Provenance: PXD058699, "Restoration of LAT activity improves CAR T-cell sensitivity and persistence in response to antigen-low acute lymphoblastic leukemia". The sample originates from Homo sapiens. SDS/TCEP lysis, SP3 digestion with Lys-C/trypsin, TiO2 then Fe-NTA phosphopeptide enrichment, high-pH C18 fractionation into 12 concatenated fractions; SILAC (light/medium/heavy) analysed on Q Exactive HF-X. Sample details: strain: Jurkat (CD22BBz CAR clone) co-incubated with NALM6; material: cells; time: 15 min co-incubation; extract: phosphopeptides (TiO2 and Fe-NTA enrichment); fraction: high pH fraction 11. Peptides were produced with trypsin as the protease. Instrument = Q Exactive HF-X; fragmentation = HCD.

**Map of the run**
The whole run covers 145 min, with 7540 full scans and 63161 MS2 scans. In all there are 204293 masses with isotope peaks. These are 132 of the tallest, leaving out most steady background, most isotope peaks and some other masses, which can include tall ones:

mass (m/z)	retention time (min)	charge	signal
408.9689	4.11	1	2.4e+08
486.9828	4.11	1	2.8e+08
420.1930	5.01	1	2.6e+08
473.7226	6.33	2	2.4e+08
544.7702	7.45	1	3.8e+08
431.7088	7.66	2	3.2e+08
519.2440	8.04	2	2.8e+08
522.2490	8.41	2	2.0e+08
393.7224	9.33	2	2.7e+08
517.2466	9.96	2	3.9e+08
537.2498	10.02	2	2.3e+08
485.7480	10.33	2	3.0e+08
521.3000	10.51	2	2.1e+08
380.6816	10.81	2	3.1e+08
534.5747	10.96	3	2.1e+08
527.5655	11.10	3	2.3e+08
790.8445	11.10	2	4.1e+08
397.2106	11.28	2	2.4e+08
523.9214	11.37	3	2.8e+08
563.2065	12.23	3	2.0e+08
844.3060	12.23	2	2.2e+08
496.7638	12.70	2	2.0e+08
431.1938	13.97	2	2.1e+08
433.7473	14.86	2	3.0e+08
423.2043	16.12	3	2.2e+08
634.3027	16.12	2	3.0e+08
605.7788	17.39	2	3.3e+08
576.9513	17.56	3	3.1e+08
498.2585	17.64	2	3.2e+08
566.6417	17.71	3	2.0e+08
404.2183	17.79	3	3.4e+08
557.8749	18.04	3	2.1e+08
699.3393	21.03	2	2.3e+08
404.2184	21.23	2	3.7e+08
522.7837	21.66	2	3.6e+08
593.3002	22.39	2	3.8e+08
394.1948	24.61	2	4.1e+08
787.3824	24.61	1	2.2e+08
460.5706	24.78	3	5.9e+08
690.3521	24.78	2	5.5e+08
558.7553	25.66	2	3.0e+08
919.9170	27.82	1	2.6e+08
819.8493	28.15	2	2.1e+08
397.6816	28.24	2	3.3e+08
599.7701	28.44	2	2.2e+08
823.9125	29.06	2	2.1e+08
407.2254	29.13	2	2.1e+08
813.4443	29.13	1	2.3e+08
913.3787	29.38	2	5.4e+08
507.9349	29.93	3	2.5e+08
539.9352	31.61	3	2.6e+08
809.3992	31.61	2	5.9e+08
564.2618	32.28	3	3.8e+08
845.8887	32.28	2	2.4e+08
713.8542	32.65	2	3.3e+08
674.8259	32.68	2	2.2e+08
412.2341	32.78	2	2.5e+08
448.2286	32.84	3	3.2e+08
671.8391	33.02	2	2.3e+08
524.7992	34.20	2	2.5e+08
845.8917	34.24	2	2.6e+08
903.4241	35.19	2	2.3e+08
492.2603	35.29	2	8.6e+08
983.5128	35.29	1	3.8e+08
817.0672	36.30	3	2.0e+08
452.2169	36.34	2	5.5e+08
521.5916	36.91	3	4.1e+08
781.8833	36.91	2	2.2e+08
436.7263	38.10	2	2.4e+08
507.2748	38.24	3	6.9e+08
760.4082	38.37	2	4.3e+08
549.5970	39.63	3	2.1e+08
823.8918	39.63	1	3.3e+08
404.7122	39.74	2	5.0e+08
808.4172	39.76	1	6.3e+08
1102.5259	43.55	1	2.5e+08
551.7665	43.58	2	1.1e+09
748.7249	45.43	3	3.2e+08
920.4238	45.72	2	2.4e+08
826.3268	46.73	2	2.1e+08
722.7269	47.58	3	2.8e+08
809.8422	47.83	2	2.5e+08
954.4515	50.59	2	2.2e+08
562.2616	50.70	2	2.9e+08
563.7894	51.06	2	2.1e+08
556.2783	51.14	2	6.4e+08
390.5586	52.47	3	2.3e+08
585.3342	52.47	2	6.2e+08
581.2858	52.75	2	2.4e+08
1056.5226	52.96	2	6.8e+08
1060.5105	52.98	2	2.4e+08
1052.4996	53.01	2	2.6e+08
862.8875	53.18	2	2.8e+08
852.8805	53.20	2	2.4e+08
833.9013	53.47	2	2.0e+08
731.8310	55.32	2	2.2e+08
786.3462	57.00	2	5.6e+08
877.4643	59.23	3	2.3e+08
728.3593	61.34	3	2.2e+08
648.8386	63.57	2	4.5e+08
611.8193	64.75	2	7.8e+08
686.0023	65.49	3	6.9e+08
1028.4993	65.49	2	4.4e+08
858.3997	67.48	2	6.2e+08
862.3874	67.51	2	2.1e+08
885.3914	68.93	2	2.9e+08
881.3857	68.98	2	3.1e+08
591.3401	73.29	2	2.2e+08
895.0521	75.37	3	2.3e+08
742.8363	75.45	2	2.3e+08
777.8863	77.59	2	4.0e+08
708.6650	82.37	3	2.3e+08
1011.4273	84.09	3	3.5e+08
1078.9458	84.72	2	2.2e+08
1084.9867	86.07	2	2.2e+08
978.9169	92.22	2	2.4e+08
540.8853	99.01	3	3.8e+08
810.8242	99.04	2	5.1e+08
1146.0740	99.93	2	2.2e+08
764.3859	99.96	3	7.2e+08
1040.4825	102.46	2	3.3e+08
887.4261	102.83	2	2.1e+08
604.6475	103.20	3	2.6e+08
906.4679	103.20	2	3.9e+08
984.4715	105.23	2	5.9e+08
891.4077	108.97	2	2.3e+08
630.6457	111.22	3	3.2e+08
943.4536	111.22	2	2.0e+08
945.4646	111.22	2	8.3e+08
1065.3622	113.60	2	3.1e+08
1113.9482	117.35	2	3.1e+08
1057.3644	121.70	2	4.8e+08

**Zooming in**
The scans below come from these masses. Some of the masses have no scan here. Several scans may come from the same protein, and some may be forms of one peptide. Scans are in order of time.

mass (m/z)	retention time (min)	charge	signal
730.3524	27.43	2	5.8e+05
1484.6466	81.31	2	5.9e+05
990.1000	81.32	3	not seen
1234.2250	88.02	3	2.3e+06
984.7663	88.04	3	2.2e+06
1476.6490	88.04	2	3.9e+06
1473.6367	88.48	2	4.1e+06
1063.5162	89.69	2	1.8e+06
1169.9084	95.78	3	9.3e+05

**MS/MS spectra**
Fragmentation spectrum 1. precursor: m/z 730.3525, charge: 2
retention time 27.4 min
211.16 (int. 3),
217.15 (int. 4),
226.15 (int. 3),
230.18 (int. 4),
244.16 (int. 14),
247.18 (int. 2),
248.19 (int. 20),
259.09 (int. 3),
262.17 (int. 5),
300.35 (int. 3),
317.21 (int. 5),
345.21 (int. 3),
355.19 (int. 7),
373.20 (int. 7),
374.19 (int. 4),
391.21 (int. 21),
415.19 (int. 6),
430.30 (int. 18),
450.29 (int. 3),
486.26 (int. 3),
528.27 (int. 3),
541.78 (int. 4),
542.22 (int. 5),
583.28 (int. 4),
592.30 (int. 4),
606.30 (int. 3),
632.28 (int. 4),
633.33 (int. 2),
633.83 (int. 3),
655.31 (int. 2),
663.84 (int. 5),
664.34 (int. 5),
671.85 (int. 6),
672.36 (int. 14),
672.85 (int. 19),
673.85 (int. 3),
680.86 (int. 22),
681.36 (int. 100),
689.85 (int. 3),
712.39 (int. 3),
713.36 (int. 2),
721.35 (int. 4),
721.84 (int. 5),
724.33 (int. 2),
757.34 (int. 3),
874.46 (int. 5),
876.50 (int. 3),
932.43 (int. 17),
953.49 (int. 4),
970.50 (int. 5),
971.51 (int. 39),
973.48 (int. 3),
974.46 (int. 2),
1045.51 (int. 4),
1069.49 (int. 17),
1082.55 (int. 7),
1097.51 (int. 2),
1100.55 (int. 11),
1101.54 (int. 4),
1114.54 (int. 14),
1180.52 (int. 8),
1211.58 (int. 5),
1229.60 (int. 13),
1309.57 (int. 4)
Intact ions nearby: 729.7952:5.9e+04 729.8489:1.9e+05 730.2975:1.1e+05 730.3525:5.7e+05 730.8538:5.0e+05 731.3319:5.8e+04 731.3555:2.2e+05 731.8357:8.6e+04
Proposed peptides: {"K(+4.03)EEPSQNDIS(+79.97)PK(+4.03)": 0.99}
From: Nucleolar RNA helicase 2 (DDX21, Q9NR30)
Matched peaks:
211.16 (int. 3) (?),
217.15 (int. 4) (?),
226.15 (int. 3) (?),
230.18 (int. 4) (y2-H2O+),
244.16 (int. 14) (b2-H2O+),
247.18 (int. 2) (?),
248.19 (int. 20) (y2+),
259.09 (int. 3) (int(EE)),
262.17 (int. 5) (b2+),
300.35 (int. 3) (?),
317.21 (int. 5) (y3-H3PO4+),
345.21 (int. 3) (?),
355.19 (int. 7) (?),
373.20 (int. 7) (b3-H2O+),
374.19 (int. 4) (b3-NH3+),
391.21 (int. 21) (b3+),
415.19 (int. 6) (y3+),
430.30 (int. 18) (y4-H3PO4+),
450.29 (int. 3) (?),
486.26 (int. 3) (y9-H3PO4++),
528.27 (int. 3) (y4+),
541.78 (int. 4) (?),
542.22 (int. 5) (int(PSQND)),
583.28 (int. 4) (?),
592.30 (int. 4) (?),
606.30 (int. 3) (b11-H3PO4++),
632.28 (int. 4) (?),
633.33 (int. 2) (?),
633.83 (int. 3) (?),
655.31 (int. 2) (int(PSQNDI)),
663.84 (int. 5) (?),
664.34 (int. 5) (?),
671.85 (int. 6) (?),
672.36 (int. 14) (?),
672.85 (int. 19) (?),
673.85 (int. 3) (?),
680.86 (int. 22) (?),
681.36 (int. 100) (precursor-H3PO4++),
689.85 (int. 3) (?),
712.39 (int. 3) (?),
713.36 (int. 2) (?),
721.35 (int. 4) (?),
721.84 (int. 5) (precursor-NH3++),
724.33 (int. 2) (?),
757.34 (int. 3) (y6+),
874.46 (int. 5) (y8-H3PO4+),
876.50 (int. 3) (?),
932.43 (int. 17) (b8+),
953.49 (int. 4) (?),
970.50 (int. 5) (?),
971.51 (int. 39) (y9-H3PO4+),
973.48 (int. 3) (?),
974.46 (int. 2) (?),
1045.51 (int. 4) (b9+),
1069.49 (int. 17) (y9+),
1082.55 (int. 7) (?),
1097.51 (int. 2) (?),
1100.55 (int. 11) (y10-H3PO4+),
1101.54 (int. 4) (?),
1114.54 (int. 14) (b10-H3PO4+),
1180.52 (int. 8) (y10-H2O+),
1211.58 (int. 5) (b11-H3PO4+),
1229.60 (int. 13) (y11-H3PO4+),
1309.57 (int. 4) (b11+)

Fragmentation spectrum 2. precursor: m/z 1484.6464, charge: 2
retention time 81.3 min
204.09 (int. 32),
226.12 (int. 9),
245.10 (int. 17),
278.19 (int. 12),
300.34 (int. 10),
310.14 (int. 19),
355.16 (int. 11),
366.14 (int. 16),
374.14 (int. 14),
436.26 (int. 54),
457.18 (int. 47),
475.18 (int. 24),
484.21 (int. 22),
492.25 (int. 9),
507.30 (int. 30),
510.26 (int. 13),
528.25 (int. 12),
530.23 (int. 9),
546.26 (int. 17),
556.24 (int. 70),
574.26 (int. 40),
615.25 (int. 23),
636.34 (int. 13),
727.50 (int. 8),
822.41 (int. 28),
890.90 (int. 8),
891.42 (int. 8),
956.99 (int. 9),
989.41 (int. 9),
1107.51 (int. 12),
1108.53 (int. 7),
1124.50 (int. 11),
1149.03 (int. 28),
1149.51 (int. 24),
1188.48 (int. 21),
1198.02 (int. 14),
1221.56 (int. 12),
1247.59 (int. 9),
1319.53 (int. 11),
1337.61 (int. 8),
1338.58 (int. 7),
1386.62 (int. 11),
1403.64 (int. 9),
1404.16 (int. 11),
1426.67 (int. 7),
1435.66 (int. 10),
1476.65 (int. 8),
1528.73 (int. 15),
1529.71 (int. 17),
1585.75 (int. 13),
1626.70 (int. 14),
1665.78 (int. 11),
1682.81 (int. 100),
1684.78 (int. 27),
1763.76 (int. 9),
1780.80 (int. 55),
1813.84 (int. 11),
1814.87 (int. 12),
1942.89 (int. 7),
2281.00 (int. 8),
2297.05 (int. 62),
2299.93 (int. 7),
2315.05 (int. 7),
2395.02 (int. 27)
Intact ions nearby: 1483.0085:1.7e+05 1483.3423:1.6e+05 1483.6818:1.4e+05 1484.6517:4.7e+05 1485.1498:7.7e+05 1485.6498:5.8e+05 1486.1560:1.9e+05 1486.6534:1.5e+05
Proposed peptides: {"M(+15.99)PETVPQEEMPGPPLNSES(+79.97)GEEAPTGR(+6.02)": 0.99}
From: DNA-directed RNA polymerase I subunit RPA34 (POLR1G, O15446)
Matched peaks:
204.09 (int. 32) (?),
226.12 (int. 9) (int(PQ)),
245.10 (int. 17) (b2+),
278.19 (int. 12) (?),
300.34 (int. 10) (?),
310.14 (int. 19) (b3-CH4SO+),
355.16 (int. 11) (int(PQE)),
366.14 (int. 16) (?),
374.14 (int. 14) (b3+),
436.26 (int. 54) (y4+),
457.18 (int. 47) (b4-H2O+),
475.18 (int. 24) (b4+),
484.21 (int. 22) (int(PQEE)),
492.25 (int. 9) (?),
507.30 (int. 30) (y5+),
510.26 (int. 13) (b5-CH4SO+),
528.25 (int. 12) (?),
530.23 (int. 9) (?),
546.26 (int. 17) (a5+),
556.24 (int. 70) (b5-H2O+),
574.26 (int. 40) (b5+),
615.25 (int. 23) (int(PQEEM)),
636.34 (int. 13) (y6+),
727.50 (int. 8) (?),
822.41 (int. 28) (y8+),
890.90 (int. 8) (y17++),
891.42 (int. 8) (y9-H3PO4+),
956.99 (int. 9) (?),
989.41 (int. 9) (y9+),
1107.51 (int. 12) (y11-H3PO4+),
1108.53 (int. 7) (?),
1124.50 (int. 11) (b10-CH4SO+),
1149.03 (int. 28) (y22-H3PO4++),
1149.51 (int. 24) (y21++),
1188.48 (int. 21) (b10+),
1198.02 (int. 14) (y22++),
1221.56 (int. 12) (y12-H3PO4+),
1247.59 (int. 9) (?),
1319.53 (int. 11) (y12+),
1337.61 (int. 8) (?),
1338.58 (int. 7) (?),
1386.62 (int. 11) (?),
1403.64 (int. 9) (?),
1404.16 (int. 11) (?),
1426.67 (int. 7) (?),
1435.66 (int. 10) (precursor-H3PO4++),
1476.65 (int. 8) (?),
1528.73 (int. 15) (y15-H3PO4+),
1529.71 (int. 17) (?),
1585.75 (int. 13) (y16-H3PO4+),
1626.70 (int. 14) (y15+),
1665.78 (int. 11) (?),
1682.81 (int. 100) (y17-H3PO4+),
1684.78 (int. 27) (?),
1763.76 (int. 9) (y17-NH3+),
1780.80 (int. 55) (y17+),
1813.84 (int. 11) (y18-H3PO4+),
1814.87 (int. 12) (?),
1942.89 (int. 7) (y19-H3PO4+),
2281.00 (int. 8) (?),
2297.05 (int. 62) (y22-H3PO4+),
2299.93 (int. 7) (?),
2315.05 (int. 7) (?),
2395.02 (int. 27) (y22+)

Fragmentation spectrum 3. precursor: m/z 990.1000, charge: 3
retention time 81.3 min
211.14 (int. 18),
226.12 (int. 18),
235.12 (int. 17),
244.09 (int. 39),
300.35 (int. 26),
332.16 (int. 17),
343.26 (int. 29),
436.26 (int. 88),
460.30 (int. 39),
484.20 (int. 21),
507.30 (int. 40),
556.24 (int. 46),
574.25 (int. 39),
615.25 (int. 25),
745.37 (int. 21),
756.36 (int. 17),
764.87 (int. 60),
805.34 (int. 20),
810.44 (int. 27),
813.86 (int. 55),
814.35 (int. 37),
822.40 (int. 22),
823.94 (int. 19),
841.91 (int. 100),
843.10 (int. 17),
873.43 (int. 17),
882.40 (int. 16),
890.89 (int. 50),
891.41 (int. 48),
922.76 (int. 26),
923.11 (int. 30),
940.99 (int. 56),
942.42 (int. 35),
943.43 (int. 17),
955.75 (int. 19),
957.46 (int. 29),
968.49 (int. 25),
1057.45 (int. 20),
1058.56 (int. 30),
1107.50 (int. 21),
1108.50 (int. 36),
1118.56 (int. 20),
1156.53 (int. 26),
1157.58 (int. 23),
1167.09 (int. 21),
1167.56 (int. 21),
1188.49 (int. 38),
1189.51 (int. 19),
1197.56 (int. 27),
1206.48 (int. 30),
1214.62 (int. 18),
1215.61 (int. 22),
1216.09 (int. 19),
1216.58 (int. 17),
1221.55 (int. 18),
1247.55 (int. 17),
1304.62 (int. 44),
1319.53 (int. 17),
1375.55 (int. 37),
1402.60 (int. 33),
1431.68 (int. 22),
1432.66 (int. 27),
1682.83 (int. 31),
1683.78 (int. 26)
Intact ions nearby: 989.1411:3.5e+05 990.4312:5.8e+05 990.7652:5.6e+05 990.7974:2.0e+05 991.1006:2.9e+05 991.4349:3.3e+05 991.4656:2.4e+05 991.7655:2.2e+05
The same neutral mass as scan 2, in a different charge state and at about the same time. Recurring here: scan 2's b5+, b10+, y4+, y5+, y8+, y12+ and y17++.
Proposed peptides: {"M(+15.99)PETVPQEEMPGPPLNSES(+79.97)GEEAPTGR(+6.02)": 0.80, "M(+15.99)PETVPQEEMPGPPLNS(+79.97)ESGEEAPTGR(+6.02)": 0.10}
The doubt is over which residue is modified.
From: DNA-directed RNA polymerase I subunit RPA34 (POLR1G, O15446)
Matched peaks (best match):
211.14 (int. 18) (?),
226.12 (int. 18) (?),
235.12 (int. 17) (?),
244.09 (int. 39) (?),
300.35 (int. 26) (?),
332.16 (int. 17) (?),
343.26 (int. 29) (?),
436.26 (int. 88) (y4+),
460.30 (int. 39) (?),
484.20 (int. 21) (int(PQEE)),
507.30 (int. 40) (y5+),
556.24 (int. 46) (b5-H2O+),
574.25 (int. 39) (b5+),
615.25 (int. 25) (?),
745.37 (int. 21) (?),
756.36 (int. 17) (?),
764.87 (int. 60) (y15-H3PO4++),
805.34 (int. 20) (y15-NH3++),
810.44 (int. 27) (?),
813.86 (int. 55) (y15++),
814.35 (int. 37) (?),
822.40 (int. 22) (y8+),
823.94 (int. 19) (?),
841.91 (int. 100) (y17-H3PO4++),
843.10 (int. 17) (?),
873.43 (int. 17) (?),
882.40 (int. 16) (?),
890.89 (int. 50) (y17++),
891.41 (int. 48) (?),
922.76 (int. 26) (?),
923.11 (int. 30) (?),
940.99 (int. 56) (?),
942.42 (int. 35) (?),
943.43 (int. 17) (?),
955.75 (int. 19) (?),
957.46 (int. 29) (?),
968.49 (int. 25) (?),
1057.45 (int. 20) (b9+),
1058.56 (int. 30) (?),
1107.50 (int. 21) (y11-H3PO4+),
1108.50 (int. 36) (?),
1118.56 (int. 20) (?),
1156.53 (int. 26) (?),
1157.58 (int. 23) (?),
1167.09 (int. 21) (?),
1167.56 (int. 21) (?),
1188.49 (int. 38) (b10+),
1189.51 (int. 19) (y22-NH3++),
1197.56 (int. 27) (?),
1206.48 (int. 30) (?),
1214.62 (int. 18) (?),
1215.61 (int. 22) (?),
1216.09 (int. 19) (?),
1216.58 (int. 17) (?),
1221.55 (int. 18) (y12-H3PO4+),
1247.55 (int. 17) (y23++),
1304.62 (int. 44) (?),
1319.53 (int. 17) (y12+),
1375.55 (int. 37) (?),
1402.60 (int. 33) (y26-NH3++),
1431.68 (int. 22) (y14-H3PO4+),
1432.66 (int. 27) (?),
1682.83 (int. 31) (y17-H3PO4+),
1683.78 (int. 26) (?)

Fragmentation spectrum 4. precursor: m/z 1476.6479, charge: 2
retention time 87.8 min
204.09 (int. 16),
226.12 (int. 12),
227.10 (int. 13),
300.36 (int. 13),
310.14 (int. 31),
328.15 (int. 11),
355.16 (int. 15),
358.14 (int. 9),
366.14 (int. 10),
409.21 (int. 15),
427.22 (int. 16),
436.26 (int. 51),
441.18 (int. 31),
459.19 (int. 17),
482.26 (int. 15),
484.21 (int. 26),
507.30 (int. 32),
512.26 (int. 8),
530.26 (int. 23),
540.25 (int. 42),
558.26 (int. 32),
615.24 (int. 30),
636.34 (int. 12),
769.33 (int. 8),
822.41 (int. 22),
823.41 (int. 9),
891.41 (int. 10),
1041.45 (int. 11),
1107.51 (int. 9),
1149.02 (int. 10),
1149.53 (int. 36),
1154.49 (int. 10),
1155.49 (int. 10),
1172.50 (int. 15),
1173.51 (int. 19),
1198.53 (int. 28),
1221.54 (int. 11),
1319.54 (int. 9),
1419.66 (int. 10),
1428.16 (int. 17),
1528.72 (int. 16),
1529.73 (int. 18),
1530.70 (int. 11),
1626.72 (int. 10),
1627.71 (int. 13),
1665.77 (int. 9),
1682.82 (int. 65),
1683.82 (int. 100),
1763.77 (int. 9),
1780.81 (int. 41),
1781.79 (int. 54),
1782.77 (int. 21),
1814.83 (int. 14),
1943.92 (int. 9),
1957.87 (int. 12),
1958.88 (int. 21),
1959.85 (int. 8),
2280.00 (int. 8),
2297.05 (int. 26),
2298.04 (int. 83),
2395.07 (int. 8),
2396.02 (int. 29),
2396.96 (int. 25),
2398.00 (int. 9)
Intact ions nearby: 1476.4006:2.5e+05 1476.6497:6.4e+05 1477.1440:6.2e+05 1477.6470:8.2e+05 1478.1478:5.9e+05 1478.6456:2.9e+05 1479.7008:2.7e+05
Against scan 2, this peptide measures about 16.00 Da lighter. The peaks in common include that scan's y4+, y5+, y6+, y8+, y12+ and y15+. Shifted by that mass: that scan's b3+ to 358.14, b4+ to 459.19, b5+ to 558.26, b10+ to 1172.50.
Proposed peptides: {"MPETVPQEEMPGPPLNSES(+79.97)GEEAPTGR(+6.02)": 0.80, "MPETVPQEEMPGPPLNS(+79.97)ESGEEAPTGR(+6.02)": 0.20}
The doubt is over which residue is modified.
From: DNA-directed RNA polymerase I subunit RPA34 (POLR1G, O15446)
Matched peaks (best match):
204.09 (int. 16) (?),
226.12 (int. 12) (?),
227.10 (int. 13) (?),
300.36 (int. 13) (?),
310.14 (int. 31) (int(PET-H2O)),
328.15 (int. 11) (int(PET)),
355.16 (int. 15) (int(PQE)),
358.14 (int. 9) (b3+),
366.14 (int. 10) (?),
409.21 (int. 15) (?),
427.22 (int. 16) (int(PETV)),
436.26 (int. 51) (y4+),
441.18 (int. 31) (b4-H2O+),
459.19 (int. 17) (b4+),
482.26 (int. 15) (?),
484.21 (int. 26) (int(PQEE)),
507.30 (int. 32) (y5+),
512.26 (int. 8) (?),
530.26 (int. 23) (a5+),
540.25 (int. 42) (b5-H2O+),
558.26 (int. 32) (b5+),
615.24 (int. 30) (int(PQEEM)),
636.34 (int. 12) (y6+),
769.33 (int. 8) (?),
822.41 (int. 22) (y8+),
823.41 (int. 9) (?),
891.41 (int. 10) (?),
1041.45 (int. 11) (b9+),
1107.51 (int. 9) (y11-H3PO4+),
1149.02 (int. 10) (y22-H3PO4++),
1149.53 (int. 36) (?),
1154.49 (int. 10) (b10-H2O+),
1155.49 (int. 10) (b10-H2O+ M+1),
1172.50 (int. 15) (b10+),
1173.51 (int. 19) (b10+ M+1),
1198.53 (int. 28) (?),
1221.54 (int. 11) (y12-H3PO4+),
1319.54 (int. 9) (y12+),
1419.66 (int. 10) (?),
1428.16 (int. 17) (?),
1528.72 (int. 16) (y15-H3PO4+),
1529.73 (int. 18) (y15-H3PO4+ M+1),
1530.70 (int. 11) (?),
1626.72 (int. 10) (y15+),
1627.71 (int. 13) (y15+ M+1),
1665.77 (int. 9) (?),
1682.82 (int. 65) (y17-H3PO4+),
1683.82 (int. 100) (y17-H3PO4+ M+1),
1763.77 (int. 9) (y17-NH3+),
1780.81 (int. 41) (?),
1781.79 (int. 54) (?),
1782.77 (int. 21) (?),
1814.83 (int. 14) (?),
1943.92 (int. 9) (?),
1957.87 (int. 12) (?),
1958.88 (int. 21) (?),
1959.85 (int. 8) (?),
2280.00 (int. 8) (?),
2297.05 (int. 26) (y22-H3PO4+),
2298.04 (int. 83) (?),
2395.07 (int. 8) (?),
2396.02 (int. 29) (?),
2396.96 (int. 25) (?),
2398.00 (int. 9) (?)

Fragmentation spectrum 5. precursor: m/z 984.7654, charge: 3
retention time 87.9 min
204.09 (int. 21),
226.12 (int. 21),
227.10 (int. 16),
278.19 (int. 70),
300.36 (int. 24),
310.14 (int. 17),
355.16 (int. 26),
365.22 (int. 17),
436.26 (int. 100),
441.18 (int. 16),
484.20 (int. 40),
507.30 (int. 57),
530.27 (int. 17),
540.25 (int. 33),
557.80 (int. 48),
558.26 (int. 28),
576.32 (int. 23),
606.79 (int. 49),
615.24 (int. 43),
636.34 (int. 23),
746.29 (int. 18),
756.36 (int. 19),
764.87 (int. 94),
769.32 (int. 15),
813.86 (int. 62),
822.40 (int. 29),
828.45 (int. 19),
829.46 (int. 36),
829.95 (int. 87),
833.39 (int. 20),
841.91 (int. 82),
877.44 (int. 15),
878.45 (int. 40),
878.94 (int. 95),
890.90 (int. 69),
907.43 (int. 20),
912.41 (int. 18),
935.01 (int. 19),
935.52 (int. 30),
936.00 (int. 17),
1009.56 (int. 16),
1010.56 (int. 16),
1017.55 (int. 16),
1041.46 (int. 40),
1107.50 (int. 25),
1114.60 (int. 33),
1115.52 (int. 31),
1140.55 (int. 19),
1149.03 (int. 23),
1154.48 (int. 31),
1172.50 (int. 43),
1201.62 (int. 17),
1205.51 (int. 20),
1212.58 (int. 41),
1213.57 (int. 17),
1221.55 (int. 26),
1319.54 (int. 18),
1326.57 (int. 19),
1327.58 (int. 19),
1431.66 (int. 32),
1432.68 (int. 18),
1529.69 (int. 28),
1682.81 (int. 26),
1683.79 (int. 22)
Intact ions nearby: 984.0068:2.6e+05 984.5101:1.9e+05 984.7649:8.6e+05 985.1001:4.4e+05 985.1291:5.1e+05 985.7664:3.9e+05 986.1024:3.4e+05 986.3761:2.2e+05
Compared with scan 2, this peptide measures about 16.00 Da lighter. Recurring here: scan 2's y4+, y5+, y6+, y8+ and y17++. Moved by the same mass: that scan's b5+ to 558.26, b10+ to 1172.50.
Proposed peptides: {"MPETVPQEEMPGPPLNSES(+79.97)GEEAPTGR(+6.02)": 0.65, "MPETVPQEEMPGPPLNS(+79.97)ESGEEAPTGR(+6.02)": 0.20}
The doubt is over which residue is modified.
From: DNA-directed RNA polymerase I subunit RPA34 (POLR1G, O15446)
Matched peaks (best match):
204.09 (int. 21) (?),
226.12 (int. 21) (int(PQ)),
227.10 (int. 16) (int(PE)),
278.19 (int. 70) (?),
300.36 (int. 24) (?),
310.14 (int. 17) (?),
355.16 (int. 26) (int(PQE)),
365.22 (int. 17) (?),
436.26 (int. 100) (y4+),
441.18 (int. 16) (b4-H2O+),
484.20 (int. 40) (int(PQEE)),
507.30 (int. 57) (y5+),
530.27 (int. 17) (a5+),
540.25 (int. 33) (b5-H2O+),
557.80 (int. 48) (?),
558.26 (int. 28) (b5+),
576.32 (int. 23) (int(PGPPLN)),
606.79 (int. 49) (?),
615.24 (int. 43) (int(PQEEM)),
636.34 (int. 23) (y6+),
746.29 (int. 18) (?),
756.36 (int. 19) (?),
764.87 (int. 94) (y15-H3PO4++),
769.32 (int. 15) (?),
813.86 (int. 62) (y15++),
822.40 (int. 29) (y8+),
828.45 (int. 19) (?),
829.46 (int. 36) (?),
829.95 (int. 87) (?),
833.39 (int. 20) (?),
841.91 (int. 82) (y17-H3PO4++),
877.44 (int. 15) (?),
878.45 (int. 40) (?),
878.94 (int. 95) (?),
890.90 (int. 69) (y17++),
907.43 (int. 20) (y18-H3PO4++),
912.41 (int. 18) (b8+),
935.01 (int. 19) (?),
935.52 (int. 30) (?),
936.00 (int. 17) (?),
1009.56 (int. 16) (?),
1010.56 (int. 16) (?),
1017.55 (int. 16) (?),
1041.46 (int. 40) (b9+),
1107.50 (int. 25) (y11-H3PO4+),
1114.60 (int. 33) (?),
1115.52 (int. 31) (?),
1140.55 (int. 19) (?),
1149.03 (int. 23) (y22-H3PO4++),
1154.48 (int. 31) (b10-H2O+),
1172.50 (int. 43) (b10+),
1201.62 (int. 17) (?),
1205.51 (int. 20) (?),
1212.58 (int. 41) (?),
1213.57 (int. 17) (?),
1221.55 (int. 26) (y12-H3PO4+),
1319.54 (int. 18) (?),
1326.57 (int. 19) (b12+),
1327.58 (int. 19) (b12+ M+1),
1431.66 (int. 32) (?),
1432.68 (int. 18) (?),
1529.69 (int. 28) (?),
1682.81 (int. 26) (y17-H3PO4+),
1683.79 (int. 22) (?)

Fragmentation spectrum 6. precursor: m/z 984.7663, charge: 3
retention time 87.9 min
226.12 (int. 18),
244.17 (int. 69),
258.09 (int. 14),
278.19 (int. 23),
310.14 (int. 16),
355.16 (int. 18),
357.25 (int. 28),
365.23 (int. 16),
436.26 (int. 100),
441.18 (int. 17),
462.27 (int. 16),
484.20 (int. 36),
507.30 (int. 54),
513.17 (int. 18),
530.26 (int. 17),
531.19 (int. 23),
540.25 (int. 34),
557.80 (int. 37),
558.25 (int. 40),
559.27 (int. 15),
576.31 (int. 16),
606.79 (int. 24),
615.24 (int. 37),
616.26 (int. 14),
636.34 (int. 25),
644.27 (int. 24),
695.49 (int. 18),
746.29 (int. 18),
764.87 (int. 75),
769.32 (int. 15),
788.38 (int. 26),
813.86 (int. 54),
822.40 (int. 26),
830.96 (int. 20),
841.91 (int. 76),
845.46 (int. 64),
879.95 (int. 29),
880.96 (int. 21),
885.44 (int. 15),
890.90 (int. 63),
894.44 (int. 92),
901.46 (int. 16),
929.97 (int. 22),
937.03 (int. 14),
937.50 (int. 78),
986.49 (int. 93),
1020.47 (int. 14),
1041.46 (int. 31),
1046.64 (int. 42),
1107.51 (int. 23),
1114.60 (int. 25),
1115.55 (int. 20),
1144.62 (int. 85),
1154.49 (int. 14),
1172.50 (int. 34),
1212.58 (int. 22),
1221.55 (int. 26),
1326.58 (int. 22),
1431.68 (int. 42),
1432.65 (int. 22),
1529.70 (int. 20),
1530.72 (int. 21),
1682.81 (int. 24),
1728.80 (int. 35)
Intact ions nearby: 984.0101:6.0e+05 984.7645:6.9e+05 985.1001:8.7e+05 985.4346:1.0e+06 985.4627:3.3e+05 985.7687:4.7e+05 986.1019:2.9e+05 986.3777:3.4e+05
Against scan 2, this peptide measures about 16.00 Da lighter. The peaks in common include scan 2's y4+, y5+, y6+, y8+ and y17++. Shifted by that mass: scan 2's b5+ to 558.25, b10+ to 1172.50.
Proposed peptides: {"MPETVPQEEMPGPPLNSES(+79.97)GEEAPTGR(+6.02)": 0.80, "MPETVPQEEMPGPPLNS(+79.97)ESGEEAPTGR(+6.02)": 0.10}
The doubt is over which residue is modified.
From: DNA-directed RNA polymerase I subunit RPA34 (POLR1G, O15446)
Matched peaks (best match):
226.12 (int. 18) (?),
244.17 (int. 69) (?),
258.09 (int. 14) (?),
278.19 (int. 23) (?),
310.14 (int. 16) (?),
355.16 (int. 18) (int(PQE)),
357.25 (int. 28) (?),
365.23 (int. 16) (?),
436.26 (int. 100) (y4+),
441.18 (int. 17) (b4-H2O+),
462.27 (int. 16) (int(PGPPL)),
484.20 (int. 36) (int(PQEE)),
507.30 (int. 54) (y5+),
513.17 (int. 18) (?),
530.26 (int. 17) (a5+),
531.19 (int. 23) (?),
540.25 (int. 34) (b5-H2O+),
557.80 (int. 37) (?),
558.25 (int. 40) (b5+),
559.27 (int. 15) (?),
576.31 (int. 16) (int(PGPPLN)),
606.79 (int. 24) (?),
615.24 (int. 37) (int(PQEEM)),
616.26 (int. 14) (?),
636.34 (int. 25) (y6+),
644.27 (int. 24) (?),
695.49 (int. 18) (?),
746.29 (int. 18) (?),
764.87 (int. 75) (y15-H3PO4++),
769.32 (int. 15) (?),
788.38 (int. 26) (?),
813.86 (int. 54) (y15++),
822.40 (int. 26) (y8+),
830.96 (int. 20) (?),
841.91 (int. 76) (y17-H3PO4++),
845.46 (int. 64) (?),
879.95 (int. 29) (?),
880.96 (int. 21) (?),
885.44 (int. 15) (?),
890.90 (int. 63) (y17++),
894.44 (int. 92) (?),
901.46 (int. 16) (?),
929.97 (int. 22) (?),
937.03 (int. 14) (?),
937.50 (int. 78) (?),
986.49 (int. 93) (?),
1020.47 (int. 14) (y10-H3PO4+),
1041.46 (int. 31) (b9+),
1046.64 (int. 42) (?),
1107.51 (int. 23) (y11-H3PO4+),
1114.60 (int. 25) (?),
1115.55 (int. 20) (?),
1144.62 (int. 85) (?),
1154.49 (int. 14) (b10-H2O+),
1172.50 (int. 34) (b10+),
1212.58 (int. 22) (?),
1221.55 (int. 26) (y12-H3PO4+),
1326.58 (int. 22) (b12+),
1431.68 (int. 42) (y14-H3PO4+),
1432.65 (int. 22) (?),
1529.70 (int. 20) (?),
1530.72 (int. 21) (?),
1682.81 (int. 24) (y17-H3PO4+),
1728.80 (int. 35) (?)

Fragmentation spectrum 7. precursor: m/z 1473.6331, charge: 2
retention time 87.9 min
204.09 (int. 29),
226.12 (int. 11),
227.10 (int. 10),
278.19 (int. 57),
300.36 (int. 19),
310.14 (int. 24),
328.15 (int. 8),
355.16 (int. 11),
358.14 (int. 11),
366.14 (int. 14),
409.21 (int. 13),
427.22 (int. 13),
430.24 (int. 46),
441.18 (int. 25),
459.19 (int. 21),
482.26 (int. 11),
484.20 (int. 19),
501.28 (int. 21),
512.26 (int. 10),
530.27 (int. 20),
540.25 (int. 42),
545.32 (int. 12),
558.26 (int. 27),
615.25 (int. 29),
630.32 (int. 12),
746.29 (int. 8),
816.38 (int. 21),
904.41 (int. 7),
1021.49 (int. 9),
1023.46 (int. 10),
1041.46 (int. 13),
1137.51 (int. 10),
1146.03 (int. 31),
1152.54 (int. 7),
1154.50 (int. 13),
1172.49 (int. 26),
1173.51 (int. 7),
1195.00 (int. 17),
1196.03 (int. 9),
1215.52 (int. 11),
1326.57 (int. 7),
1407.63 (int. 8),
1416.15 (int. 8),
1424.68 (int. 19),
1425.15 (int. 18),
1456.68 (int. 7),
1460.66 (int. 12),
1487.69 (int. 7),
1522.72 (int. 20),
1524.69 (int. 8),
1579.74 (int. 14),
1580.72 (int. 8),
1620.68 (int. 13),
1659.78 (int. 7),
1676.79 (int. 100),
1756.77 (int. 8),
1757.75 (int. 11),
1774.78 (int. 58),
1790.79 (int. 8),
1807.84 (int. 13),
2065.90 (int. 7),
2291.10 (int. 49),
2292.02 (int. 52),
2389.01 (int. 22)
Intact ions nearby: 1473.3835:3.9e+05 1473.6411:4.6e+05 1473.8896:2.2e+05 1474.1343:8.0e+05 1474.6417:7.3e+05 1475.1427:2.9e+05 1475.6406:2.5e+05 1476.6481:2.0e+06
Proposed peptides: {"MPETVPQEEMPGPPLNSES(+79.97)GEEAPTGR": 0.70, "MPETVPQEEMPGPPLNS(+79.97)ESGEEAPTGR": 0.30}
The doubt is over which residue is modified.
From: DNA-directed RNA polymerase I subunit RPA34 (POLR1G, O15446)
Matched peaks (best match):
204.09 (int. 29) (?),
226.12 (int. 11) (int(PQ)),
227.10 (int. 10) (int(PE)),
278.19 (int. 57) (?),
300.36 (int. 19) (?),
310.14 (int. 24) (int(PET-H2O)),
328.15 (int. 8) (int(PET)),
355.16 (int. 11) (int(PQE)),
358.14 (int. 11) (b3+),
366.14 (int. 14) (?),
409.21 (int. 13) (?),
427.22 (int. 13) (int(PETV)),
430.24 (int. 46) (y4+),
441.18 (int. 25) (b4-H2O+),
459.19 (int. 21) (b4+),
482.26 (int. 11) (?),
484.20 (int. 19) (int(PQEE)),
501.28 (int. 21) (y5+),
512.26 (int. 10) (?),
530.27 (int. 20) (a5+),
540.25 (int. 42) (b5-H2O+),
545.32 (int. 12) (?),
558.26 (int. 27) (b5+),
615.25 (int. 29) (int(PQEEM)),
630.32 (int. 12) (y6+),
746.29 (int. 8) (?),
816.38 (int. 21) (y8+),
904.41 (int. 7) (y18-H3PO4++),
1021.49 (int. 9) (?),
1023.46 (int. 10) (b9-H2O+),
1041.46 (int. 13) (b9+),
1137.51 (int. 10) (?),
1146.03 (int. 31) (y22-H3PO4++),
1152.54 (int. 7) (?),
1154.50 (int. 13) (b10-H2O+),
1172.49 (int. 26) (b10+),
1173.51 (int. 7) (?),
1195.00 (int. 17) (y22++),
1196.03 (int. 9) (?),
1215.52 (int. 11) (y12-H3PO4+),
1326.57 (int. 7) (b12+),
1407.63 (int. 8) (?),
1416.15 (int. 8) (?),
1424.68 (int. 19) (?),
1425.15 (int. 18) (?),
1456.68 (int. 7) (?),
1460.66 (int. 12) (?),
1487.69 (int. 7) (?),
1522.72 (int. 20) (y15-H3PO4+),
1524.69 (int. 8) (?),
1579.74 (int. 14) (y16-H3PO4+),
1580.72 (int. 8) (?),
1620.68 (int. 13) (y15+),
1659.78 (int. 7) (?),
1676.79 (int. 100) (y17-H3PO4+),
1756.77 (int. 8) (y17-H2O+),
1757.75 (int. 11) (y17-NH3+),
1774.78 (int. 58) (y17+),
1790.79 (int. 8) (?),
1807.84 (int. 13) (y18-H3PO4+),
2065.90 (int. 7) (y20-H3PO4+),
2291.10 (int. 49) (?),
2292.02 (int. 52) (?),
2389.01 (int. 22) (y22+)

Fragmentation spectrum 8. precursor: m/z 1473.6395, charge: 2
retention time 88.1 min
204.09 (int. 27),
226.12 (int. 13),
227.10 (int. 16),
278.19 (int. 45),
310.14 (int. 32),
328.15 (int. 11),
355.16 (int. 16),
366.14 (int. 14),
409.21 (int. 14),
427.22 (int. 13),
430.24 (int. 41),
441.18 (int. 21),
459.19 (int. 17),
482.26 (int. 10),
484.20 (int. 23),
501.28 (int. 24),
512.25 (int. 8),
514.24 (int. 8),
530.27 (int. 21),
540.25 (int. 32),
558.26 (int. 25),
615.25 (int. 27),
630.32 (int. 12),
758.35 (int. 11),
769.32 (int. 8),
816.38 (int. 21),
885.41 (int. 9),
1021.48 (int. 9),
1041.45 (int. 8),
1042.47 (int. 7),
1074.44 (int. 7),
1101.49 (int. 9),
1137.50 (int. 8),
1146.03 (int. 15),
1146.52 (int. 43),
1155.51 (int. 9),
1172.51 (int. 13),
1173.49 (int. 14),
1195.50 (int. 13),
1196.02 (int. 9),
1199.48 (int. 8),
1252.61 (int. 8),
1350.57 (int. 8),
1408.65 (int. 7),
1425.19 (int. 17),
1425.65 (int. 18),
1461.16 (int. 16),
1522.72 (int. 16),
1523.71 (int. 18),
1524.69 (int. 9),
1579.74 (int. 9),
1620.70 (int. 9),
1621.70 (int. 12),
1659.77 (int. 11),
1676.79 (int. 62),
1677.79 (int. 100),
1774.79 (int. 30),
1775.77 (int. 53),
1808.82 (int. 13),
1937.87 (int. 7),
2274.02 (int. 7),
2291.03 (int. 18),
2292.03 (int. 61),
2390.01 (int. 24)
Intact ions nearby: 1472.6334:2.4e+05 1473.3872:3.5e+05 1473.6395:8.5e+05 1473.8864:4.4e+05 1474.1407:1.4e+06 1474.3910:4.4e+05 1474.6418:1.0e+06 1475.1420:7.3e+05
Proposed peptides: {"MPETVPQEEMPGPPLNSES(+79.97)GEEAPTGR": 0.90, "MPETVPQEEMPGPPLNS(+79.97)ESGEEAPTGR": 0.10}
The doubt is over which residue is modified.
From: DNA-directed RNA polymerase I subunit RPA34 (POLR1G, O15446)
Matched peaks (best match):
204.09 (int. 27) (?),
226.12 (int. 13) (?),
227.10 (int. 16) (?),
278.19 (int. 45) (?),
310.14 (int. 32) (int(PET-H2O)),
328.15 (int. 11) (int(PET)),
355.16 (int. 16) (int(PQE)),
366.14 (int. 14) (?),
409.21 (int. 14) (?),
427.22 (int. 13) (int(PETV)),
430.24 (int. 41) (y4+),
441.18 (int. 21) (b4-H2O+),
459.19 (int. 17) (b4+),
482.26 (int. 10) (?),
484.20 (int. 23) (?),
501.28 (int. 24) (y5+),
512.25 (int. 8) (?),
514.24 (int. 8) (?),
530.27 (int. 21) (a5+),
540.25 (int. 32) (b5-H2O+),
558.26 (int. 25) (b5+),
615.25 (int. 27) (int(PQEEM)),
630.32 (int. 12) (y6+),
758.35 (int. 11) (?),
769.32 (int. 8) (?),
816.38 (int. 21) (y8+),
885.41 (int. 9) (y9-H3PO4+),
1021.48 (int. 9) (?),
1041.45 (int. 8) (b9+),
1042.47 (int. 7) (?),
1074.44 (int. 7) (?),
1101.49 (int. 9) (y11-H3PO4+),
1137.50 (int. 8) (?),
1146.03 (int. 15) (y22-H3PO4++),
1146.52 (int. 43) (?),
1155.51 (int. 9) (?),
1172.51 (int. 13) (b10+),
1173.49 (int. 14) (?),
1195.50 (int. 13) (?),
1196.02 (int. 9) (?),
1199.48 (int. 8) (?),
1252.61 (int. 8) (?),
1350.57 (int. 8) (y25-H2O++),
1408.65 (int. 7) (?),
1425.19 (int. 17) (?),
1425.65 (int. 18) (y14-H3PO4+),
1461.16 (int. 16) (?),
1522.72 (int. 16) (y15-H3PO4+),
1523.71 (int. 18) (y15-H3PO4+ M+1),
1524.69 (int. 9) (?),
1579.74 (int. 9) (y16-H3PO4+),
1620.70 (int. 9) (y15+),
1621.70 (int. 12) (y15+ M+1),
1659.77 (int. 11) (?),
1676.79 (int. 62) (y17-H3PO4+),
1677.79 (int. 100) (y17-H3PO4+ M+1),
1774.79 (int. 30) (y17+),
1775.77 (int. 53) (?),
1808.82 (int. 13) (?),
1937.87 (int. 7) (?),
2274.02 (int. 7) (?),
2291.03 (int. 18) (y22-H3PO4+),
2292.03 (int. 61) (?),
2390.01 (int. 24) (?)

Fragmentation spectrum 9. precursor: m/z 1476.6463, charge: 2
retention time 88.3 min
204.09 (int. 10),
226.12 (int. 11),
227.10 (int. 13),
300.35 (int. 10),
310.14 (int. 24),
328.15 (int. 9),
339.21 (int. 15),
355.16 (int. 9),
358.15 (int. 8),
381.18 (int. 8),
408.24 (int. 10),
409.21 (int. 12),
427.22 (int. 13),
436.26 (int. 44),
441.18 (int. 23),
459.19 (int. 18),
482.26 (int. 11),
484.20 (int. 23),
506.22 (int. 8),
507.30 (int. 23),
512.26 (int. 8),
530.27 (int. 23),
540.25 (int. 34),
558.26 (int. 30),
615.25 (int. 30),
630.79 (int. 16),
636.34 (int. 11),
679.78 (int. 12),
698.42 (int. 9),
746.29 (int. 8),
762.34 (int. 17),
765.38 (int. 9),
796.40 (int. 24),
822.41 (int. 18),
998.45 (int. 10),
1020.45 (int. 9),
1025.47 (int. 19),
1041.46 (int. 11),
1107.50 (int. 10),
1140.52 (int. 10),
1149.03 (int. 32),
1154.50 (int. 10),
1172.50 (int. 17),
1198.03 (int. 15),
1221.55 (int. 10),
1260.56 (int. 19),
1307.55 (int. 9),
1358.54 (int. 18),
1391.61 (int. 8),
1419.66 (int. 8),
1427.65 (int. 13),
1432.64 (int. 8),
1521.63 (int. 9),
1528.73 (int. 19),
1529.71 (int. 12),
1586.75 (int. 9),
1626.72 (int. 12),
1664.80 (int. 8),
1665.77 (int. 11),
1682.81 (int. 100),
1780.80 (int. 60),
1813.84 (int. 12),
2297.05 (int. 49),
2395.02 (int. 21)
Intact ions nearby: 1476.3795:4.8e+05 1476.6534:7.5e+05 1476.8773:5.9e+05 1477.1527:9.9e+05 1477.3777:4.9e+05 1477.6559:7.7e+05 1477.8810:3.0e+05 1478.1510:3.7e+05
Relative to scan 8, this peptide measures about 6.01 Da heavier. The peaks in common include scan 8's b4+, b5+, b9+ and b10+. Moved by the same mass: that scan's y4+ to 436.26, y5+ to 507.30, y6+ to 636.34, y8+ to 822.41, y15+ to 1626.72.
Proposed peptides: {"MPETVPQEEMPGPPLNSES(+79.97)GEEAPTGR(+6.02)": 0.65, "MPETVPQEEMPGPPLNS(+79.97)ESGEEAPTGR(+6.02)": 0.30}
The doubt is over which residue is modified.
From: DNA-directed RNA polymerase I subunit RPA34 (POLR1G, O15446)
Matched peaks (best match):
204.09 (int. 10) (?),
226.12 (int. 11) (int(PQ)),
227.10 (int. 13) (int(PE)),
300.35 (int. 10) (?),
310.14 (int. 24) (int(PET-H2O)),
328.15 (int. 9) (int(PET)),
339.21 (int. 15) (y3+),
355.16 (int. 9) (int(PQE)),
358.15 (int. 8) (b3+),
381.18 (int. 8) (?),
408.24 (int. 10) (?),
409.21 (int. 12) (?),
427.22 (int. 13) (int(PETV)),
436.26 (int. 44) (y4+),
441.18 (int. 23) (b4-H2O+),
459.19 (int. 18) (b4+),
482.26 (int. 11) (?),
484.20 (int. 23) (?),
506.22 (int. 8) (?),
507.30 (int. 23) (y5+),
512.26 (int. 8) (?),
530.27 (int. 23) (a5+),
540.25 (int. 34) (b5-H2O+),
558.26 (int. 30) (b5+),
615.25 (int. 30) (int(PQEEM)),
630.79 (int. 16) (?),
636.34 (int. 11) (y6+),
679.78 (int. 12) (?),
698.42 (int. 9) (?),
746.29 (int. 8) (?),
762.34 (int. 17) (?),
765.38 (int. 9) (y7+),
796.40 (int. 24) (?),
822.41 (int. 18) (y8+),
998.45 (int. 10) (?),
1020.45 (int. 9) (?),
1025.47 (int. 19) (?),
1041.46 (int. 11) (b9+),
1107.50 (int. 10) (y11-H3PO4+),
1140.52 (int. 10) (?),
1149.03 (int. 32) (y22-H3PO4++),
1154.50 (int. 10) (b10-H2O+),
1172.50 (int. 17) (b10+),
1198.03 (int. 15) (y22++),
1221.55 (int. 10) (y12-H3PO4+),
1260.56 (int. 19) (?),
1307.55 (int. 9) (?),
1358.54 (int. 18) (?),
1391.61 (int. 8) (?),
1419.66 (int. 8) (?),
1427.65 (int. 13) (precursor-H3PO4++),
1432.64 (int. 8) (?),
1521.63 (int. 9) (?),
1528.73 (int. 19) (y15-H3PO4+),
1529.71 (int. 12) (?),
1586.75 (int. 9) (?),
1626.72 (int. 12) (y15+),
1664.80 (int. 8) (?),
1665.77 (int. 11) (?),
1682.81 (int. 100) (y17-H3PO4+),
1780.80 (int. 60) (y17+),
1813.84 (int. 12) (y18-H3PO4+),
2297.05 (int. 49) (y22-H3PO4+),
2395.02 (int. 21) (y22+)

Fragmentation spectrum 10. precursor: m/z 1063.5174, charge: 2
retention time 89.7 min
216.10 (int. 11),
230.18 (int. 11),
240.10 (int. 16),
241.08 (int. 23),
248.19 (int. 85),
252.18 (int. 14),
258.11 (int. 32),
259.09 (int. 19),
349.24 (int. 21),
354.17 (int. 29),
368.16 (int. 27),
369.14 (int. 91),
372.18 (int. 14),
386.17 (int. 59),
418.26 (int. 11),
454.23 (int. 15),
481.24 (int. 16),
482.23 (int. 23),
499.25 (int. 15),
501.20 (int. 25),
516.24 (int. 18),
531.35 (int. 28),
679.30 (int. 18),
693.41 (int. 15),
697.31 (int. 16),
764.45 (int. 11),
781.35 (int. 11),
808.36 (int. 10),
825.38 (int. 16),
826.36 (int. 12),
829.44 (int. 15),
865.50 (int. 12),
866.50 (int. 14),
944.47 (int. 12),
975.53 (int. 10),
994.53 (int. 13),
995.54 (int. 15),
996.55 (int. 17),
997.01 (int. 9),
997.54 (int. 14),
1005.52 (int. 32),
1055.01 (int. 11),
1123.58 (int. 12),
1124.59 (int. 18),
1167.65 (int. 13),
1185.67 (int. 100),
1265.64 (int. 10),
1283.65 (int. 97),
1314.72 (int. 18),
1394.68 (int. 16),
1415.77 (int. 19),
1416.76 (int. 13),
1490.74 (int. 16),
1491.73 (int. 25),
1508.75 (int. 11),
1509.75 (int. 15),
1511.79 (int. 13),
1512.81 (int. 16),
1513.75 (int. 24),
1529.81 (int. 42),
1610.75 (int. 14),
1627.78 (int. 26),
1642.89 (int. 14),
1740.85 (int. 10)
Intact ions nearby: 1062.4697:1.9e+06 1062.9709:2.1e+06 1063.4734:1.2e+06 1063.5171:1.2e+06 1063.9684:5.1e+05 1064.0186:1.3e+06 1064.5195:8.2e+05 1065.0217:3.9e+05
Proposed peptides: {"QEQINTEPLEDTVLS(+79.97)PTK(+4.03)": 0.80, "QEQINTEPLEDTVLS(+79.97)TPK(+4.03)": 0.20}
Two adjacent residues could be the other way round.
From: DNA-directed RNA polymerase I subunit RPA34 (POLR1G, O15446), if the peptide is right
Matched peaks (best match):
216.10 (int. 11) (int(NT)),
230.18 (int. 11) (?),
240.10 (int. 16) (b2-H2O+),
241.08 (int. 23) (b2-NH3+),
248.19 (int. 85) (?),
252.18 (int. 14) (?),
258.11 (int. 32) (b2+),
259.09 (int. 19) (?),
349.24 (int. 21) (y3+),
354.17 (int. 29) (?),
368.16 (int. 27) (b3-H2O+),
369.14 (int. 91) (b3-NH3+),
372.18 (int. 14) (?),
386.17 (int. 59) (b3+),
418.26 (int. 11) (y4-H3PO4+),
454.23 (int. 15) (?),
481.24 (int. 16) (b4-H2O+),
482.23 (int. 23) (b4-NH3+),
499.25 (int. 15) (b4+),
501.20 (int. 25) (?),
516.24 (int. 18) (y4+),
531.35 (int. 28) (y5-H3PO4+),
679.30 (int. 18) (?),
693.41 (int. 15) (?),
697.31 (int. 16) (b6-NH3+),
764.45 (int. 11) (?),
781.35 (int. 11) (?),
808.36 (int. 10) (?),
825.38 (int. 16) (b7-H2O+),
826.36 (int. 12) (b7-NH3+),
829.44 (int. 15) (y7+),
865.50 (int. 12) (?),
866.50 (int. 14) (?),
944.47 (int. 12) (y8+),
975.53 (int. 10) (y9-H3PO4+),
994.53 (int. 13) (?),
995.54 (int. 15) (?),
996.55 (int. 17) (?),
997.01 (int. 9) (?),
997.54 (int. 14) (?),
1005.52 (int. 32) (?),
1055.01 (int. 11) (precursor-NH3++),
1123.58 (int. 12) (?),
1124.59 (int. 18) (?),
1167.65 (int. 13) (?),
1185.67 (int. 100) (y11-H3PO4+),
1265.64 (int. 10) (y11-H2O+),
1283.65 (int. 97) (y11+),
1314.72 (int. 18) (y12-H3PO4+),
1394.68 (int. 16) (y12-H2O+),
1415.77 (int. 19) (y13-H3PO4+),
1416.76 (int. 13) (?),
1490.74 (int. 16) (?),
1491.73 (int. 25) (?),
1508.75 (int. 11) (?),
1509.75 (int. 15) (?),
1511.79 (int. 13) (?),
1512.81 (int. 16) (?),
1513.75 (int. 24) (y13+),
1529.81 (int. 42) (y14-H3PO4+),
1610.75 (int. 14) (y14-NH3+),
1627.78 (int. 26) (y14+),
1642.89 (int. 14) (y15-H3PO4+),
1740.85 (int. 10) (y15+)

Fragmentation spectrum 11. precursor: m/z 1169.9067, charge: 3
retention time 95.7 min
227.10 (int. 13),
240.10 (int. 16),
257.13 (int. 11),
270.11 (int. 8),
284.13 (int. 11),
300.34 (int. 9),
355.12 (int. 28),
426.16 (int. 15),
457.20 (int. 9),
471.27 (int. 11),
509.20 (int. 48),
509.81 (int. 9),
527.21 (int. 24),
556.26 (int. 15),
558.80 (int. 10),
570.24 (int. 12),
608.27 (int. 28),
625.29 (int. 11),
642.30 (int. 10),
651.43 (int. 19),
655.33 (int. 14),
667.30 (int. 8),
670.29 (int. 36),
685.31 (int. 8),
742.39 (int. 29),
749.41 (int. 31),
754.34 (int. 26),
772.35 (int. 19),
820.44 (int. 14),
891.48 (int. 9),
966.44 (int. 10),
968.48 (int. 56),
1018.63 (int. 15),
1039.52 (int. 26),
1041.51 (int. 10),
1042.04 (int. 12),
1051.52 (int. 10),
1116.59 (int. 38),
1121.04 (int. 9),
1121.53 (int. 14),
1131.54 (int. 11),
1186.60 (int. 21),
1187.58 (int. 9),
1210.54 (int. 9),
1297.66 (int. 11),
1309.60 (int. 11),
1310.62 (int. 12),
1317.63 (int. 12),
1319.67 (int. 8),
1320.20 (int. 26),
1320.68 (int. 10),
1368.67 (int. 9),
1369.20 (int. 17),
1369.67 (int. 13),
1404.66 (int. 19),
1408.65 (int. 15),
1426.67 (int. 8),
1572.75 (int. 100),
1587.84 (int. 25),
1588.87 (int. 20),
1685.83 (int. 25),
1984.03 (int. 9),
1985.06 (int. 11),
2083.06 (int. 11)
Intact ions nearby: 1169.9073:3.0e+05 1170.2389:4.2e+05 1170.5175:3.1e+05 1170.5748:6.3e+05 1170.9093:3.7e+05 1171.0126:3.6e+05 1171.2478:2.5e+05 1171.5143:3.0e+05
Proposed peptides: {"QQDATVEPETEVVGPELPDDLEPQAAPTS(+79.97)TK(+4.03)K(+4.03)": 0.45, "QQDATVEPETEVVGPELPDDLEPQAAPTST(+79.97)K(+4.03)K(+4.03)": 0.30, "QQDATVEPETEVVGPELPDDLEPQAAPT(+79.97)STK(+4.03)K(+4.03)": 0.15}
The doubt is over which residue is modified.
From: DNA-directed RNA polymerase I subunit RPA34 (POLR1G, O15446)
Matched peaks (best match):
227.10 (int. 13) (?),
240.10 (int. 16) (b2-NH3+),
257.13 (int. 11) (b2+),
270.11 (int. 8) (?),
284.13 (int. 11) (int(GPE)),
300.34 (int. 9) (?),
355.12 (int. 28) (b3-NH3+),
426.16 (int. 15) (b4-NH3+),
457.20 (int. 9) (int(EPET)),
471.27 (int. 11) (?),
509.20 (int. 48) (?),
509.81 (int. 9) (y10-H3PO4++),
527.21 (int. 24) (b5-NH3+),
556.26 (int. 15) (int(PETEV)),
558.80 (int. 10) (y10++),
570.24 (int. 12) (int(PDDLE)),
608.27 (int. 28) (?),
625.29 (int. 11) (b6-H2O+),
642.30 (int. 10) (?),
651.43 (int. 19) (y6-H3PO4+),
655.33 (int. 14) (int(PETEVV)),
667.30 (int. 8) (int(PELPDD)),
670.29 (int. 36) (?),
685.31 (int. 8) (?),
742.39 (int. 29) (?),
749.41 (int. 31) (y6+),
754.34 (int. 26) (b7-H2O+),
772.35 (int. 19) (b7+),
820.44 (int. 14) (y7+),
891.48 (int. 9) (y8+),
966.44 (int. 10) (?),
968.48 (int. 56) (?),
1018.63 (int. 15) (y10-H3PO4+),
1039.52 (int. 26) (?),
1041.51 (int. 10) (y19++),
1042.04 (int. 12) (y20-H3PO4++),
1051.52 (int. 10) (?),
1116.59 (int. 38) (y10+),
1121.04 (int. 9) (?),
1121.53 (int. 14) (?),
1131.54 (int. 11) (?),
1186.60 (int. 21) (?),
1187.58 (int. 9) (?),
1210.54 (int. 9) (b11-H2O+),
1297.66 (int. 11) (?),
1309.60 (int. 11) (b12-H2O+),
1310.62 (int. 12) (?),
1317.63 (int. 12) (?),
1319.67 (int. 8) (y25-H3PO4++),
1320.20 (int. 26) (?),
1320.68 (int. 10) (?),
1368.67 (int. 9) (y25++),
1369.20 (int. 17) (?),
1369.67 (int. 13) (?),
1404.66 (int. 19) (?),
1408.65 (int. 15) (b13-H2O+),
1426.67 (int. 8) (b13+),
1572.75 (int. 100) (?),
1587.84 (int. 25) (y15-H3PO4+),
1588.87 (int. 20) (?),
1685.83 (int. 25) (y15+),
1984.03 (int. 9) (y19-H3PO4+),
1985.06 (int. 11) (?),
2083.06 (int. 11) (?)

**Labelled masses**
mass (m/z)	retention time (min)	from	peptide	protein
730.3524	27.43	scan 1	K(+4.03)EEPSQNDIS(+79.97)PK(+4.03)	DDX21
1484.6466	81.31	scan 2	M(+15.99)PETVPQEEMPGPPLNSES(+79.97)GEEAPTGR(+6.02)	POLR1G
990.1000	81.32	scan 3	M(+15.99)PETVPQEEMPGPPLNSES(+79.97)GEEAPTGR(+6.02) (site uncertain)	POLR1G
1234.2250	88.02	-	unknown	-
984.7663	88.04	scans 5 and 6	MPETVPQEEMPGPPLNSES(+79.97)GEEAPTGR(+6.02) (site uncertain)	POLR1G
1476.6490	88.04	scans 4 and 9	MPETVPQEEMPGPPLNSES(+79.97)GEEAPTGR(+6.02) (site uncertain)	POLR1G
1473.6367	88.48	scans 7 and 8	MPETVPQEEMPGPPLNSES(+79.97)GEEAPTGR (site uncertain)	POLR1G
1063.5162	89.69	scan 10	QEQINTEPLEDTVLS(+79.97)PTK(+4.03) (uncertain)	POLR1G, if the peptide is right
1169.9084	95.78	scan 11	QQDATVEPETEVVGPELPDDLEPQAAPTS(+79.97)TK(+4.03)K(+4.03) (site uncertain)	POLR1G

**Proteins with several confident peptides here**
- Scans 2, 3, 4, 5, 6, 7, 8, 9 and 11: 2 peptides of DNA-directed RNA polymerase I subunit RPA34 (POLR1G, O15446). These scans cover residues 392-423 and 472-498 of its 510 residues. Scan 10 may belong here too.